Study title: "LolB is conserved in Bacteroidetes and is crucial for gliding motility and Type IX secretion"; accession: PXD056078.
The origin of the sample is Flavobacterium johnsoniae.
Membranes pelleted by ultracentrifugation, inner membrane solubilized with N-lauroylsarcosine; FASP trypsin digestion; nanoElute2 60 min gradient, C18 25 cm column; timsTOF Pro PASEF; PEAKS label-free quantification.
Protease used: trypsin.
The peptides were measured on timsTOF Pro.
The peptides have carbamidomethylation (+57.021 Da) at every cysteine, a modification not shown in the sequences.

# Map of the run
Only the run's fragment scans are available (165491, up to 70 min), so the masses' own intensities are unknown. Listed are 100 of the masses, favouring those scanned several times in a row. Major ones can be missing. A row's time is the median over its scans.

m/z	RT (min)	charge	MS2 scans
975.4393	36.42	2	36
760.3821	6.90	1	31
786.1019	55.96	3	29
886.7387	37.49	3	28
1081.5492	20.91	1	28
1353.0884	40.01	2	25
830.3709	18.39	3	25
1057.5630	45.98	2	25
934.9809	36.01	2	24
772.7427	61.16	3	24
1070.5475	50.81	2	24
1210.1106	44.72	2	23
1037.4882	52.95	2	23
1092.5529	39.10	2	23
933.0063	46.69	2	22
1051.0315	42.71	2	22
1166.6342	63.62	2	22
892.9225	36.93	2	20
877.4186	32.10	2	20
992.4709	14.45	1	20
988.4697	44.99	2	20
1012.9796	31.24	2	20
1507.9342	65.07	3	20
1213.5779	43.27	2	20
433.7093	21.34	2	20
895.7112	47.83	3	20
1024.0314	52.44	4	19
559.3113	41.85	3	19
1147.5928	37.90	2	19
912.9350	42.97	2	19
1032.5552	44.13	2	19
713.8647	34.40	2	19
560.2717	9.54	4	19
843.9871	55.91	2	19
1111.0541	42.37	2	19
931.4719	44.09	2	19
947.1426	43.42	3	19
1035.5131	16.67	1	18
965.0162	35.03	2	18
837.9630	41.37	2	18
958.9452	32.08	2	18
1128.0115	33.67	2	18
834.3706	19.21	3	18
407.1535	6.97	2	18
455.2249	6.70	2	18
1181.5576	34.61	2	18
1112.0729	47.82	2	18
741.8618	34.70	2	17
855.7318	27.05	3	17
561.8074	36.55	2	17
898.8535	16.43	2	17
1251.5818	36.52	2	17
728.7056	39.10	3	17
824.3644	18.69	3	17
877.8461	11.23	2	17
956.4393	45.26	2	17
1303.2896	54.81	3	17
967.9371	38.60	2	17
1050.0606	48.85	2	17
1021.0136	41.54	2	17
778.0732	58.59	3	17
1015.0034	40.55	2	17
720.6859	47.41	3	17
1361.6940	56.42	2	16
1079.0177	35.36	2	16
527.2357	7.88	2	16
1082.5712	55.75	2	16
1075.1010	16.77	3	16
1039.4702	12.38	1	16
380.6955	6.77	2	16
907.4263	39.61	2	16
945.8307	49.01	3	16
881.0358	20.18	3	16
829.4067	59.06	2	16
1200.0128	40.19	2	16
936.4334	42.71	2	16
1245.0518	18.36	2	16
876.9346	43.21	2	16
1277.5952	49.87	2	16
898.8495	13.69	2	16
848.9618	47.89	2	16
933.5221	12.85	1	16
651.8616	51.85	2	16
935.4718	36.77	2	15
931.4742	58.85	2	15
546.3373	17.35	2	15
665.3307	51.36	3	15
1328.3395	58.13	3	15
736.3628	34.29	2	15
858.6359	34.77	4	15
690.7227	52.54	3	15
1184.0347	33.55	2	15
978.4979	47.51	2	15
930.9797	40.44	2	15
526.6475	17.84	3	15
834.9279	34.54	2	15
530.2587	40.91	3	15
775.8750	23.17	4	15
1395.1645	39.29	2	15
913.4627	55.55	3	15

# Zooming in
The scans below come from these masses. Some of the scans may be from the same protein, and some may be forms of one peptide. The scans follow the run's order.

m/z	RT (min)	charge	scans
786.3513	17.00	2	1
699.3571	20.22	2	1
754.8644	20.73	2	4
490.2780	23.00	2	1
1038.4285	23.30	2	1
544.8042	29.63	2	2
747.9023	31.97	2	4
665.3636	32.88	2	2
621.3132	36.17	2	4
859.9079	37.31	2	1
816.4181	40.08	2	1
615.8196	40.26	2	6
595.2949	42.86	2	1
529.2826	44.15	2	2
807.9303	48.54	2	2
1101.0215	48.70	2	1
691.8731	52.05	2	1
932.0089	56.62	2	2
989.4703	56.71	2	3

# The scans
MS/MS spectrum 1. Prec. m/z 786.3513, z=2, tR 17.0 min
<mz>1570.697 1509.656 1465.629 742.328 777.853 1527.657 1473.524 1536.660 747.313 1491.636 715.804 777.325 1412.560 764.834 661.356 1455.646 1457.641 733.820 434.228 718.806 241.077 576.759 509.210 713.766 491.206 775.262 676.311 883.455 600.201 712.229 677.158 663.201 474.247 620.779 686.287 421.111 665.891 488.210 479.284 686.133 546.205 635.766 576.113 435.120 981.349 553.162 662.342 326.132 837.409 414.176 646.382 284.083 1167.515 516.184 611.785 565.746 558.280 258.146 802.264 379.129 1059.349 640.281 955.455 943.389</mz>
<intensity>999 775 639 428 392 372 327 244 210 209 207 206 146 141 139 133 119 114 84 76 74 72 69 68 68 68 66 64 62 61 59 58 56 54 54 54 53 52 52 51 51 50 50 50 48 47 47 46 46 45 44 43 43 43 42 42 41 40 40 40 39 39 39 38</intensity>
Peak identities: -
Candidate peptides: none found

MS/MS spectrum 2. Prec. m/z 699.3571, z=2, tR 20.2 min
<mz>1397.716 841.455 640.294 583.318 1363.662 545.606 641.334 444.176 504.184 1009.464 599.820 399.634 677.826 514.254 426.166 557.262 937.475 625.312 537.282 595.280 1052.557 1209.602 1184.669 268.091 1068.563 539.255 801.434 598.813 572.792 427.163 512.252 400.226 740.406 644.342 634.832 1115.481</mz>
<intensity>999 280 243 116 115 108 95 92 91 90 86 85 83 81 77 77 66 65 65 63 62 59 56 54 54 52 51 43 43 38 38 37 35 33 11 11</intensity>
Peak identities: 641.334 is y5, 740.406 is y6, 841.455 is y7, 1068.563 is y9, 634.832 is y11(2+), 444.176 is b4, 557.262 is b5, 400.226 is y3-17, 537.282 is y4-17, 426.166 is b4-18, 539.255 is b5-18, 640.294 is b6-18
Candidate peptides:
1. EAENLTVSHEIR (very strong, 99%)

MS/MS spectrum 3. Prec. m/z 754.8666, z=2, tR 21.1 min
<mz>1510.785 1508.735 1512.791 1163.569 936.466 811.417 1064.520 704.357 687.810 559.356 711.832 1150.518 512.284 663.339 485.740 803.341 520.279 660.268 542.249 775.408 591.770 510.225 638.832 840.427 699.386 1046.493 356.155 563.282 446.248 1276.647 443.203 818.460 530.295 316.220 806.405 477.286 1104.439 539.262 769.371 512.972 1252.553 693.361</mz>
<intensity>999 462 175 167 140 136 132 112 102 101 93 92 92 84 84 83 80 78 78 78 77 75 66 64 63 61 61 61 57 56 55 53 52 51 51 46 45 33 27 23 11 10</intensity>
Peak identities: 559.356 is y5, 1064.520 is y9, 1163.569 is y10, 1276.647 is y11, 638.832 is y11(2+), 1046.493 is y9-18, 803.341 is b7-18, 1104.439 is b10-17, 1508.735 is parent
Candidate peptides:
1. MTIVECSEGNIKK (moderate, 75%)

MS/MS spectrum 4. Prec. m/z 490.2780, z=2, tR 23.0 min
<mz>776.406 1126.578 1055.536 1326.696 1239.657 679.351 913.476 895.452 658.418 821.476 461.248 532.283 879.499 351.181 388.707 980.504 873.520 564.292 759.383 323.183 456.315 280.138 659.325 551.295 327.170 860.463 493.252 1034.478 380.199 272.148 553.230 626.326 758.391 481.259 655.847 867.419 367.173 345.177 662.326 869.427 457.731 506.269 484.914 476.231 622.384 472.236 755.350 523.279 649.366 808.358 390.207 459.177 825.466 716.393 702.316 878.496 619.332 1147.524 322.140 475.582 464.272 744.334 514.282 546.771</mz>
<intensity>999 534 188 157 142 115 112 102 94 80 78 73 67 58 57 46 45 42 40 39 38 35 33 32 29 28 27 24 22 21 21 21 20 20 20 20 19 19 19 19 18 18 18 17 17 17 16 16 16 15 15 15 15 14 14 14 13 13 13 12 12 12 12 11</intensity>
Peak identities: 456.315 is y4, 658.418 is y6, 821.476 is y7, 878.496 is y8, 322.140 is b3
Candidate peptides:
1. TGYTTPIVK (strong, 90%)
Apparently also in the isolation window: GSSLAAAHPFAATGGR/3 at m/z 490.92, with 345.177 is b4, 390.207 is y4, 461.248 is y5, 532.283 is y6, 679.351 is y7, 776.406 is y8, 1055.536 is y11, 1126.578 is y12, 1239.657 is y13, 1326.696 is y14

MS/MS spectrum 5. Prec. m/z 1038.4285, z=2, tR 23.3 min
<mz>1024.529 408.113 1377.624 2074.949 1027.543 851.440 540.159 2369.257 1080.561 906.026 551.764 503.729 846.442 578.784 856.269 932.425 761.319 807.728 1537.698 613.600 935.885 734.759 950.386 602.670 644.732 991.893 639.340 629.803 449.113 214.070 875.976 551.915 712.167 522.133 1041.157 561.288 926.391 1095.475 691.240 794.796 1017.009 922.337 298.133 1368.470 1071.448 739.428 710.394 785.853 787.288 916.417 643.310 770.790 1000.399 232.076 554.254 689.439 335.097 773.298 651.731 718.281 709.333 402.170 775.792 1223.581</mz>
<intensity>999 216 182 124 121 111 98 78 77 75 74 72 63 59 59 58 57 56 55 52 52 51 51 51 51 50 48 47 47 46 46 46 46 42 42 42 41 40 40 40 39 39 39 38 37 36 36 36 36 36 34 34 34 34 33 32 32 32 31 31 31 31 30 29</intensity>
Peak identities: -
Candidate peptides: not identified

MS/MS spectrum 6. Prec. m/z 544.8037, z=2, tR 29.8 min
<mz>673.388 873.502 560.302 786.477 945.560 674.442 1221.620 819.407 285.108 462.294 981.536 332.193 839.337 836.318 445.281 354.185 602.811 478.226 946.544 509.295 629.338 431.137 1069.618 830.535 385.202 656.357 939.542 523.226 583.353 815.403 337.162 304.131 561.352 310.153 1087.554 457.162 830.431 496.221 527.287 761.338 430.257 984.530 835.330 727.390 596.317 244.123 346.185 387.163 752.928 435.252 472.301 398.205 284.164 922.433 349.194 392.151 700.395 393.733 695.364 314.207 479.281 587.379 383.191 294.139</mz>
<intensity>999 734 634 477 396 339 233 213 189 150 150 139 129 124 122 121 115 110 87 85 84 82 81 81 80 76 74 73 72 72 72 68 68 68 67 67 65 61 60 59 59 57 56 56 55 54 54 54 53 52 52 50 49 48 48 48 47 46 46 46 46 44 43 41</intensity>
Peak identities: 332.193 is y3, 445.281 is y4, 560.302 is y5, 673.388 is y6, 786.477 is y7, 393.733 is y7(2+), 873.502 is y8, 656.357 is y6-17, 398.205 is b4-18, 314.207 is SII internal
Candidate peptides:
1. NTSIIDLQGK (very strong, 99%)

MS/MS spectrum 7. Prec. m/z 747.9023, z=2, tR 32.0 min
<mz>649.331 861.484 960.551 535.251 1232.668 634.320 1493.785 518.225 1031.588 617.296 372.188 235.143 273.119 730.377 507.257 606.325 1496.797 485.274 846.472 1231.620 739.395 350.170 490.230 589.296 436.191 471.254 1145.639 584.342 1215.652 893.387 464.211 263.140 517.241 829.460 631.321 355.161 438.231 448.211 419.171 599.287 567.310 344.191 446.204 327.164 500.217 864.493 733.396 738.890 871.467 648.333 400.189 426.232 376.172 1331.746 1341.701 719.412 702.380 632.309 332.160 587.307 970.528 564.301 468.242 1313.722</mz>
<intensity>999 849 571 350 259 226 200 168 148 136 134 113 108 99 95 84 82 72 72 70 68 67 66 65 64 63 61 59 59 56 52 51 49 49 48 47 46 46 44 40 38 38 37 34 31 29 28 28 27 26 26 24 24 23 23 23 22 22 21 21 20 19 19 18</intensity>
Peak identities: 438.231 is y4, 649.331 is y6, 861.484 is y8, 960.551 is y9, 1031.588 is y10, 1145.639 is y11, 1232.668 is y12, 1331.746 is y13, 263.140 is b2, 350.170 is b3, 464.211 is b4, 535.251 is b5, 634.320 is b6, 846.472 is b8, 632.309 is y6-17, 1215.652 is y12-17, 1313.722 is y13-18, 332.160 is b3-18, 446.204 is b4-18, 517.241 is b5-18, 518.225 is b5-17, 617.296 is b6-17, 730.377 is b7-17, 235.143 is a2, 507.257 is a5, 606.325 is a6, 738.890 is parent-18(2+), 739.395 is parent-17(2+), 273.119 is SNA internal, 372.188 is VSNA internal
Candidate peptides:
1. YVSNAVIVPNYGAK (very strong, 99%)

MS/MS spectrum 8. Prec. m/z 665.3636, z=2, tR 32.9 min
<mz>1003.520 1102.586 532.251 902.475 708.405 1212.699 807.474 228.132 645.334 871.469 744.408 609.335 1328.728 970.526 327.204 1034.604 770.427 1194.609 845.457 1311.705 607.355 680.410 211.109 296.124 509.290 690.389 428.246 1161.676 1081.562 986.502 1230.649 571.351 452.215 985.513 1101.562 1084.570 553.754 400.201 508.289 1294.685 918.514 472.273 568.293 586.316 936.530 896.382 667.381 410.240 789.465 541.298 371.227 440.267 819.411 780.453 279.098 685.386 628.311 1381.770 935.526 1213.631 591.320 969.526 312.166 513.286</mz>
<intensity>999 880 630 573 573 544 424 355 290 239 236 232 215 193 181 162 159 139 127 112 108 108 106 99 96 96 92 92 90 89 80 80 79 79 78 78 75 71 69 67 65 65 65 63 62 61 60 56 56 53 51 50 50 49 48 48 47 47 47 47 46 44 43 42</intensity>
Peak identities: 296.124 is y2, 532.251 is y4, 645.334 is y5, 744.408 is y6, 845.457 is y7, 902.475 is y8, 1003.520 is y9, 1102.586 is y10, 1230.649 is y11, 228.132 is b2, 327.204 is b3, 428.246 is b4, 586.316 is b6, 685.386 is b7, 935.526 is b9, 1034.604 is b10, 279.098 is y2-17, 628.311 is y5-17, 985.513 is y9-18, 986.502 is y9-17, 1084.570 is y10-18, 1213.631 is y11-17, 211.109 is b2-17, 410.240 is b4-18, 667.381 is b7-18, 780.453 is b8-18, 918.514 is b9-17, 509.290 is b10-17(2+), 371.227 is GTVI internal, 400.201 is HVY internal
Candidate peptides:
1. VQVTGTVIHVYN (very strong, 99%)

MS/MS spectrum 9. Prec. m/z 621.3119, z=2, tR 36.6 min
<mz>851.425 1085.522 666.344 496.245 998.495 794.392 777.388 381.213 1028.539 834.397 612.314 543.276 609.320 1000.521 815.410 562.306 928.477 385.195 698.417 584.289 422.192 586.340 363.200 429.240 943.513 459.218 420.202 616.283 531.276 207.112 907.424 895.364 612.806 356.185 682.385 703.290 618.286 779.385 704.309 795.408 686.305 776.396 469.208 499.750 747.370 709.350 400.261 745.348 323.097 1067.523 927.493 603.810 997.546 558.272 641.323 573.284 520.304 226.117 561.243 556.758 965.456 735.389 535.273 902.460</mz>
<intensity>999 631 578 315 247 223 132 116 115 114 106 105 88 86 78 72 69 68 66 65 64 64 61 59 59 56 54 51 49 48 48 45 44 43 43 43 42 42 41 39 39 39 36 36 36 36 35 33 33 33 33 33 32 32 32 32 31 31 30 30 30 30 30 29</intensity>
Peak identities: 381.213 is y3, 496.245 is y4, 609.320 is y5, 666.344 is y6, 794.392 is y7, 851.425 is y8, 998.495 is y9, 499.750 is y9(2+), 1085.522 is y10, 363.200 is y3-18, 776.396 is y7-18, 777.388 is y7-17, 834.397 is y8-17, 1067.523 is y10-18, 584.289 is y11-17(2+), 226.117 is b3-18, 558.272 is b6-18, 612.314 is parent-18(2+), 612.806 is parent-17(2+)
Candidate peptides:
1. GVSFGQGIDFSK (very strong, 99%)

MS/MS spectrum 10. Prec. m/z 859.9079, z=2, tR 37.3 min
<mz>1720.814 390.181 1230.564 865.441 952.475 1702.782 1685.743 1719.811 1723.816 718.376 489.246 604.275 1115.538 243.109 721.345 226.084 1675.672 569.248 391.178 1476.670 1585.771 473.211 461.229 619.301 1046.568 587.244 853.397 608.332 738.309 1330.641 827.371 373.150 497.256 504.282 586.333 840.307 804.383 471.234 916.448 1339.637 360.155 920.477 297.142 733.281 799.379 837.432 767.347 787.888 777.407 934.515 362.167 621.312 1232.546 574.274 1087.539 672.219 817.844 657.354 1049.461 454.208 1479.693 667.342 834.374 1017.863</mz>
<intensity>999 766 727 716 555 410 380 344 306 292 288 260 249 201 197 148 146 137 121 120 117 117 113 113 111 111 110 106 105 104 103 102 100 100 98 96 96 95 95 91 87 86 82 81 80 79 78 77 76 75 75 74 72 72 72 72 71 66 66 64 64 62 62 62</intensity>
Peak identities: 504.282 is y5, 619.301 is y6, 718.376 is y7, 865.441 is y8, 952.475 is y9, 1115.538 is y10, 1230.564 is y11, 243.109 is b2, 390.181 is b3, 489.246 is b4, 604.275 is b5, 767.347 is b6, 226.084 is b2-17, 373.150 is b3-17, 471.234 is b4-18, 587.244 is b5-17
Candidate peptides:
1. NQFVDYSFVDNTAAK (very strong, 99%)

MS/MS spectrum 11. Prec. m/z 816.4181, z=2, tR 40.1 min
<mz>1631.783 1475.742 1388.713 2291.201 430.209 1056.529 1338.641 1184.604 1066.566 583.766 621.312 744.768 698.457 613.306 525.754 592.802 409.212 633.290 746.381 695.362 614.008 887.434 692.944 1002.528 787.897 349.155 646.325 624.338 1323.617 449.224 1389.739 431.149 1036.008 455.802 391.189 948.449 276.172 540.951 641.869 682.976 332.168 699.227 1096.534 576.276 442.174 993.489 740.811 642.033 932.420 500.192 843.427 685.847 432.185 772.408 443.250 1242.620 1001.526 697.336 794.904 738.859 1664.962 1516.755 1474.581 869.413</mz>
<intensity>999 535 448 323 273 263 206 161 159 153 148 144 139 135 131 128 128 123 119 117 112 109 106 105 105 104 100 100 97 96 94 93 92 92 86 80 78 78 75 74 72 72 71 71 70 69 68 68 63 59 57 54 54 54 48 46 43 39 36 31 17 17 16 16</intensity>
Peak identities: 409.212 is y3, 624.338 is y5, 1056.529 is y9, 1184.604 is y10, 592.802 is y10(2+), 621.312 is y11(2+), 1475.742 is y13, 787.897 is y14(2+), 576.276 is b6, 633.290 is b7, 746.381 is b8, 1338.641 is b13, 276.172 is y2-18, 869.413 is y7-17, 685.847 is y12-18(2+), 430.209 is b5-18
Candidate peptides:
1. GVSFGQGIDFSKDFK (strong, 90%)

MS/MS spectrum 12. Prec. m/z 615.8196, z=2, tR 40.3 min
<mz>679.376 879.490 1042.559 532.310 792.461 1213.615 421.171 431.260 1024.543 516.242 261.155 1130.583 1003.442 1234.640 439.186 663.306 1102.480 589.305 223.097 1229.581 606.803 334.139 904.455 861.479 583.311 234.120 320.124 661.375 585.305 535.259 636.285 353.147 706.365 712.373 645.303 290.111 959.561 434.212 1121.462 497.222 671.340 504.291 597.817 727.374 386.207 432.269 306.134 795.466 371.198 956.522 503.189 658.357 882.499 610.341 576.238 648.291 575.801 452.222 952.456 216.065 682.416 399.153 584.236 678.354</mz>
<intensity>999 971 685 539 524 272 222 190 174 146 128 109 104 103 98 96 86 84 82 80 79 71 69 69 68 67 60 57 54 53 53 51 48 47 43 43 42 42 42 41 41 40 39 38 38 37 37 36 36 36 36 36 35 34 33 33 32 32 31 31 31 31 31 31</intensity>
Peak identities: 261.155 is y3, 431.260 is y5, 532.310 is y6, 679.376 is y7, 792.461 is y8, 879.490 is y9, 1042.559 is y10, 439.186 is b4, 661.375 is y7-18, 861.479 is y9-18, 1024.543 is y10-18, 334.139 is b3-18, 421.171 is b4-18
Candidate peptides:
1. TSYSLFTGLGGK (very strong, 99%)

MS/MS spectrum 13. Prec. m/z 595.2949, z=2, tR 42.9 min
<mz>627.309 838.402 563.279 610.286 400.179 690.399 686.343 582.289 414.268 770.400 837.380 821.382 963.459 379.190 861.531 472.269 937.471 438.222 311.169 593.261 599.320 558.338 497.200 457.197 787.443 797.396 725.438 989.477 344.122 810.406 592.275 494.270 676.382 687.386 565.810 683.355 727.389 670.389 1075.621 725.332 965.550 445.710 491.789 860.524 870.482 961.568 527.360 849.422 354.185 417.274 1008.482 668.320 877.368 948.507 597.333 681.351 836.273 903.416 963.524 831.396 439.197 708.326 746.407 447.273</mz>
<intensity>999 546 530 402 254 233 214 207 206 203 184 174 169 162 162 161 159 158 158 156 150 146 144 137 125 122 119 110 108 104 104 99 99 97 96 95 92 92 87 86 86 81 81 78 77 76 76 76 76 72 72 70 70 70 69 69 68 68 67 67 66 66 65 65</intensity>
Peak identities: 563.279 is y5, 400.179 is b4, 627.309 is b6, 838.402 is b8, 937.471 is b9, 497.200 is b5-17, 610.286 is b6-17, 821.382 is b8-17, 810.406 is a8, 311.169 is PNV internal
Candidate peptides:
1. AVNDNLPNVSF (strong, 90%)

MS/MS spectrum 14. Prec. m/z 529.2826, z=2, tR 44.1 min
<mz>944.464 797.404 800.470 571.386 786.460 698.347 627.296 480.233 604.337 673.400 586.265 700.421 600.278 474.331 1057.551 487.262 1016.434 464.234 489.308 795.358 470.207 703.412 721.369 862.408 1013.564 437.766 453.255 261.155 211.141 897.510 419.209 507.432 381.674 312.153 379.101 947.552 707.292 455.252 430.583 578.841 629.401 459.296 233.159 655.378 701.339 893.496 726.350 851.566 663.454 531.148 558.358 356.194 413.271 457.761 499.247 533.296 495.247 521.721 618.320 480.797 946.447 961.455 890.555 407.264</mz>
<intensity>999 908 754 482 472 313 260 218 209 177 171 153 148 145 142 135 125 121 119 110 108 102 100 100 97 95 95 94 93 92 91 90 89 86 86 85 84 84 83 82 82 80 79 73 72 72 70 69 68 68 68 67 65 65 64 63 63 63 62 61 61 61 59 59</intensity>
Peak identities: 464.234 is y3, 627.296 is y4, 698.347 is y5, 797.404 is y6, 944.464 is y7, 261.155 is b2, 1057.551 is parent
Candidate peptides:
1. IFVAYWMK (very strong, 99%)

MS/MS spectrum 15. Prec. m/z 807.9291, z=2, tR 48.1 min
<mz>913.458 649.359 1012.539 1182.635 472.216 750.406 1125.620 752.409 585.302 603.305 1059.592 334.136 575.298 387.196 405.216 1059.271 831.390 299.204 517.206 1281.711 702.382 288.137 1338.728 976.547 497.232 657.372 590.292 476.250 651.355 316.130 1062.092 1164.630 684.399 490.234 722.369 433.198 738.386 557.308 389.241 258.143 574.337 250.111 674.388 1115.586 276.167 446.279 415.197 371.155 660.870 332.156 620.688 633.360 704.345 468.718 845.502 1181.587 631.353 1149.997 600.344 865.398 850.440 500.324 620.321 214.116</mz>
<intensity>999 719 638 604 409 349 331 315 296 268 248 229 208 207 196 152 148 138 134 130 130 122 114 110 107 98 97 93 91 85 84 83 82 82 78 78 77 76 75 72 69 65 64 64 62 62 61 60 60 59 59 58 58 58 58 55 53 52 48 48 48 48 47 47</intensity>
Peak identities: 389.241 is y3, 649.359 is y5, 750.406 is y6, 913.458 is y7, 1012.539 is y8, 1125.620 is y9, 1182.635 is y10, 1281.711 is y11, 1338.728 is y12, 334.136 is b3, 490.234 is b5, 603.305 is b6, 702.382 is b7, 258.143 is y2-18, 631.353 is y5-18, 1164.630 is y10-18, 660.870 is y12-18(2+), 316.130 is b3-18, 415.197 is b4-18, 472.216 is b5-18, 585.302 is b6-18, 674.388 is a7
Candidate peptides:
1. EFGVGLVYTPYLEK (very strong, 99%)

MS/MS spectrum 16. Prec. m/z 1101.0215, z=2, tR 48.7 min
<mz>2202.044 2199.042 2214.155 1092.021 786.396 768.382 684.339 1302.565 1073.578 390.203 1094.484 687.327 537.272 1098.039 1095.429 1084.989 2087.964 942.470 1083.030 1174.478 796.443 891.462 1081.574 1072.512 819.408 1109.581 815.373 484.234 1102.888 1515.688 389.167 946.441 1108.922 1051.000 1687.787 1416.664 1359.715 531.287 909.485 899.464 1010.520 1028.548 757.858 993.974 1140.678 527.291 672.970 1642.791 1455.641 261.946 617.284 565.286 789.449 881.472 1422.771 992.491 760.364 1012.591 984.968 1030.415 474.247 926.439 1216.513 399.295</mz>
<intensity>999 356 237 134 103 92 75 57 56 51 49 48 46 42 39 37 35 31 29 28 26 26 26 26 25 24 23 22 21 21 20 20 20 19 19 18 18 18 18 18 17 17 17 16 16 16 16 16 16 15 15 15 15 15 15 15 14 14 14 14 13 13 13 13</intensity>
Peak identities: 390.203 is y3, 537.272 is y4, 684.339 is y5, 815.373 is y6, 1302.565 is y10, 757.858 is y12(2+), 1642.791 is y13, 993.974 is y17(2+), 2087.964 is y18, 687.327 is b7, 786.396 is b8, 984.968 is y17-18(2+), 484.234 is b5-18, 768.382 is b8-18, 881.472 is b9-18, 1010.520 is b10-18, 1092.021 is parent-18(2+), 389.167 is TSEA internal
Candidate peptides:
1. ITSEAGQVLETEQMFFDQK (very strong, 99%)

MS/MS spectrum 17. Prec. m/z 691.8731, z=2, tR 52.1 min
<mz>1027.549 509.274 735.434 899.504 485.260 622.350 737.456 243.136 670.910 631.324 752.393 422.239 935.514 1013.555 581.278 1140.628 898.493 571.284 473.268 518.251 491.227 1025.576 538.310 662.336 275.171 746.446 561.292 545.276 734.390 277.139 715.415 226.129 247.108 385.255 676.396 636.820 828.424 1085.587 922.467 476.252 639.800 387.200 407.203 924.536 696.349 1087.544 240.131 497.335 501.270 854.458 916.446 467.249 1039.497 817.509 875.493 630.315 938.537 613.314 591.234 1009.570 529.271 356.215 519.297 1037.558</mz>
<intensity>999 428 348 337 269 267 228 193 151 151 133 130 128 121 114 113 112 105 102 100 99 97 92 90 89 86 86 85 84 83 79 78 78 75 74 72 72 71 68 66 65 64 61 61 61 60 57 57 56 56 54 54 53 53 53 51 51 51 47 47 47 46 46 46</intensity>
Peak identities: 275.171 is y2, 422.239 is y3, 509.274 is y4, 622.350 is y5, 735.434 is y6, 898.493 is y7, 1027.549 is y8, 1140.628 is y9, 243.136 is b2, 356.215 is b3, 485.260 is b4, 467.249 is b4-18, 630.315 is b5-18, 476.252 is ISFQ internal
Candidate peptides:
1. ELIEYLISFQK (strong, 90%)

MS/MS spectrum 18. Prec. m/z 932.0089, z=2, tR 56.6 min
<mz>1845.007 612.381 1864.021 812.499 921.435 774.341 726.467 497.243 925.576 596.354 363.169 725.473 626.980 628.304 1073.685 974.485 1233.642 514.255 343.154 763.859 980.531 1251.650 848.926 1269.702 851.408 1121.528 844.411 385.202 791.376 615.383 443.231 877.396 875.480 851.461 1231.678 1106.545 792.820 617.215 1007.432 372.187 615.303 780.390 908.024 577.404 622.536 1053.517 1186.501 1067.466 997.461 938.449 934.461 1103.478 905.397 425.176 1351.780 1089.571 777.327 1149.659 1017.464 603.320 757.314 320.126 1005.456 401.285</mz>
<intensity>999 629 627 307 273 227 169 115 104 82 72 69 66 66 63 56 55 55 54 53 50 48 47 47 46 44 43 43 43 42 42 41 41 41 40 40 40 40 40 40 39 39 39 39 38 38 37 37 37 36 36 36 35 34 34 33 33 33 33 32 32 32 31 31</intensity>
Peak identities: 401.285 is y3, 612.381 is y5, 725.473 is y6, 812.499 is y7, 925.576 is y8, 443.231 is b4, 514.255 is b5, 628.304 is b6, 791.376 is b7, 938.449 is b8, 1251.650 is b11, 497.243 is b5-17, 774.341 is b7-17, 1121.528 is b10-17, 1233.642 is b11-18
Candidate peptides:
1. QLSNANYFLSIPNILR (very strong, 99%)

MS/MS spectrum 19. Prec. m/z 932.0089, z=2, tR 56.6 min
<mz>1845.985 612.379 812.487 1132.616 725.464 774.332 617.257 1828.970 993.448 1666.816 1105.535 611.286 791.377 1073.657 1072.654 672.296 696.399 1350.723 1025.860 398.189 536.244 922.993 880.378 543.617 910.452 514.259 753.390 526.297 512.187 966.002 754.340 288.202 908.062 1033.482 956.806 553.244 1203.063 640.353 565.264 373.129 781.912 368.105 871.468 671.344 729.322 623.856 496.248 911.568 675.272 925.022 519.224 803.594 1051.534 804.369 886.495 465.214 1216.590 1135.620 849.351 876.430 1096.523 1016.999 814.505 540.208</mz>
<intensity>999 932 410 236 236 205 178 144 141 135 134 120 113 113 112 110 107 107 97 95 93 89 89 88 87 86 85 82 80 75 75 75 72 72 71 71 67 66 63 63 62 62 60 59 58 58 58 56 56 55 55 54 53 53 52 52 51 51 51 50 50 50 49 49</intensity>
The same precursor as scan 18 and at about the same time. Shared peaks include scan 18's b5, b7, y5, y6 and y7.
Peak identities: 288.202 is y2, 612.379 is y5, 725.464 is y6, 812.487 is y7, 1072.654 is y9, 514.259 is b5, 791.377 is b7, 1051.534 is b9, 496.248 is b5-18, 611.286 is b6-17, 774.332 is b7-17, 922.993 is parent-18(2+), 1073.657 is y9 iso1
Candidate peptides:
1. QLSNANYFLSIPNILR (strong, 90%)

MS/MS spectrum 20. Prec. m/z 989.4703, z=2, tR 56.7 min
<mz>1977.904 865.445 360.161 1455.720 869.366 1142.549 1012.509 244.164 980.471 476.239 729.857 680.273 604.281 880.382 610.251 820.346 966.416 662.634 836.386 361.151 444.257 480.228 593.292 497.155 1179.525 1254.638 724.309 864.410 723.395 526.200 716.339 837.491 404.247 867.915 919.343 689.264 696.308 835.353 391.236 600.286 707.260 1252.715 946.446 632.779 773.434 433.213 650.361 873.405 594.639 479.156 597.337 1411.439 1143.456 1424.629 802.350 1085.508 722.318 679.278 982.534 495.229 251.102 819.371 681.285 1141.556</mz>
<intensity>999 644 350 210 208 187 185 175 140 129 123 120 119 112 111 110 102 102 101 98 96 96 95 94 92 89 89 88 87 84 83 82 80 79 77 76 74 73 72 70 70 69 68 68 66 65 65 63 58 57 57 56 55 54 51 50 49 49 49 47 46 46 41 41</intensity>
Peak identities: 244.164 is y2, 391.236 is y3, 865.445 is y7, 1012.509 is y8, 1141.556 is y9, 1254.638 is y10, 1455.720 is y12, 360.161 is b3, 610.251 is b5, 724.309 is b6, 966.416 is b8, 707.260 is b6-17, 819.371 is b7-18, 820.346 is b7-17, 980.471 is parent-18(2+)
Candidate peptides:
1. MLDYSNLEFPFTEFPK (very strong, 99%)

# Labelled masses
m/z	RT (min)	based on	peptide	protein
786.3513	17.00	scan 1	unknown	-
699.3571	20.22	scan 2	EAENLTVSHEIR	Acyl-CoA thioester hydrolase (A0A1M5HGP7)
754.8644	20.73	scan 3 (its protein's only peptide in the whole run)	MTIVECSEGNIKK (uncertain)	Uncharacterized protein (A5FE15), if the peptide is right (rests on one peptide)
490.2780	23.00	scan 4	TGYTTPIVK	Acyl-CoA thioester hydrolase (A0A1M5HGP7)
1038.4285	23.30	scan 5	unknown	-
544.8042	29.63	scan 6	NTSIIDLQGK	LPS export ABC transporter protein LptC (A0A1M5GRC0)
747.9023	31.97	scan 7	YVSNAVIVPNYGAK	Ferredoxin subunit of nitrite reductase or a ring-hydroxylating dioxygenase (A0A1M5GBM2)
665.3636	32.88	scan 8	VQVTGTVIHVYN	Ferredoxin subunit of nitrite reductase or a ring-hydroxylating dioxygenase (A0A1M5GBM2)
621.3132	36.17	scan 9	GVSFGQGIDFSK	LPS export ABC transporter protein LptC (A0A1M5GRC0)
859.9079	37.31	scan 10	NQFVDYSFVDNTAAK	IrrE N-terminal-like domain-containing protein (A5FLG1)
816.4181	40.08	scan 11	GVSFGQGIDFSKDFK	LPS export ABC transporter protein LptC (A0A1M5GRC0)
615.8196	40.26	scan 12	TSYSLFTGLGGK	Ferredoxin subunit of nitrite reductase or a ring-hydroxylating dioxygenase (A0A1M5GBM2)
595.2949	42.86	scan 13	AVNDNLPNVSF	IrrE N-terminal-like domain-containing protein (A5FLG1)
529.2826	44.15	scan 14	IFVAYWMK	IrrE N-terminal-like domain-containing protein (A5FLG1)
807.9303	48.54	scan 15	EFGVGLVYTPYLEK	IrrE N-terminal-like domain-containing protein (A5FLG1)
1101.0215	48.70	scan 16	ITSEAGQVLETEQMFFDQK	LPS export ABC transporter protein LptC (A0A1M5GRC0)
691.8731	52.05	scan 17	ELIEYLISFQK	IrrE N-terminal-like domain-containing protein (A5FLG1)
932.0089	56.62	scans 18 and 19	QLSNANYFLSIPNILR	IrrE N-terminal-like domain-containing protein (A5FLG1)
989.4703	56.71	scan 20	MLDYSNLEFPFTEFPK	LPS export ABC transporter protein LptC (A0A1M5GRC0)

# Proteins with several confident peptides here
- Scans 2 and 4: 2 peptides of Acyl-CoA thioester hydrolase (SAMN05444388_101854, A0A1M5HGP7). These scans cover residues 10-21 and 63-71 of its 149 residues.
- Scans 6, 9, 11, 16 and 20: 5 peptides of LPS export ABC transporter protein LptC (SAMN05444388_101529, A0A1M5GRC0). These scans cover residues 66-81, 107-116, 119-137 and 154-168 of its 185 residues.
- Scans 7, 8 and 12: 3 peptides of Ferredoxin subunit of nitrite reductase or a ring-hydroxylating dioxygenase (SAMN05444388_101341, A0A1M5GBM2). These scans cover residues 50-63, 106-117 and 126-137 of its 137 residues.
- Scans 10, 13, 14, 15, 17, 18 and 19: 6 peptides of IrrE N-terminal-like domain-containing protein (Fjoh_0920, A5FLG1). These scans cover residues 58-68, 183-212, 300-314, 320-327 and 335-345 of its 345 residues.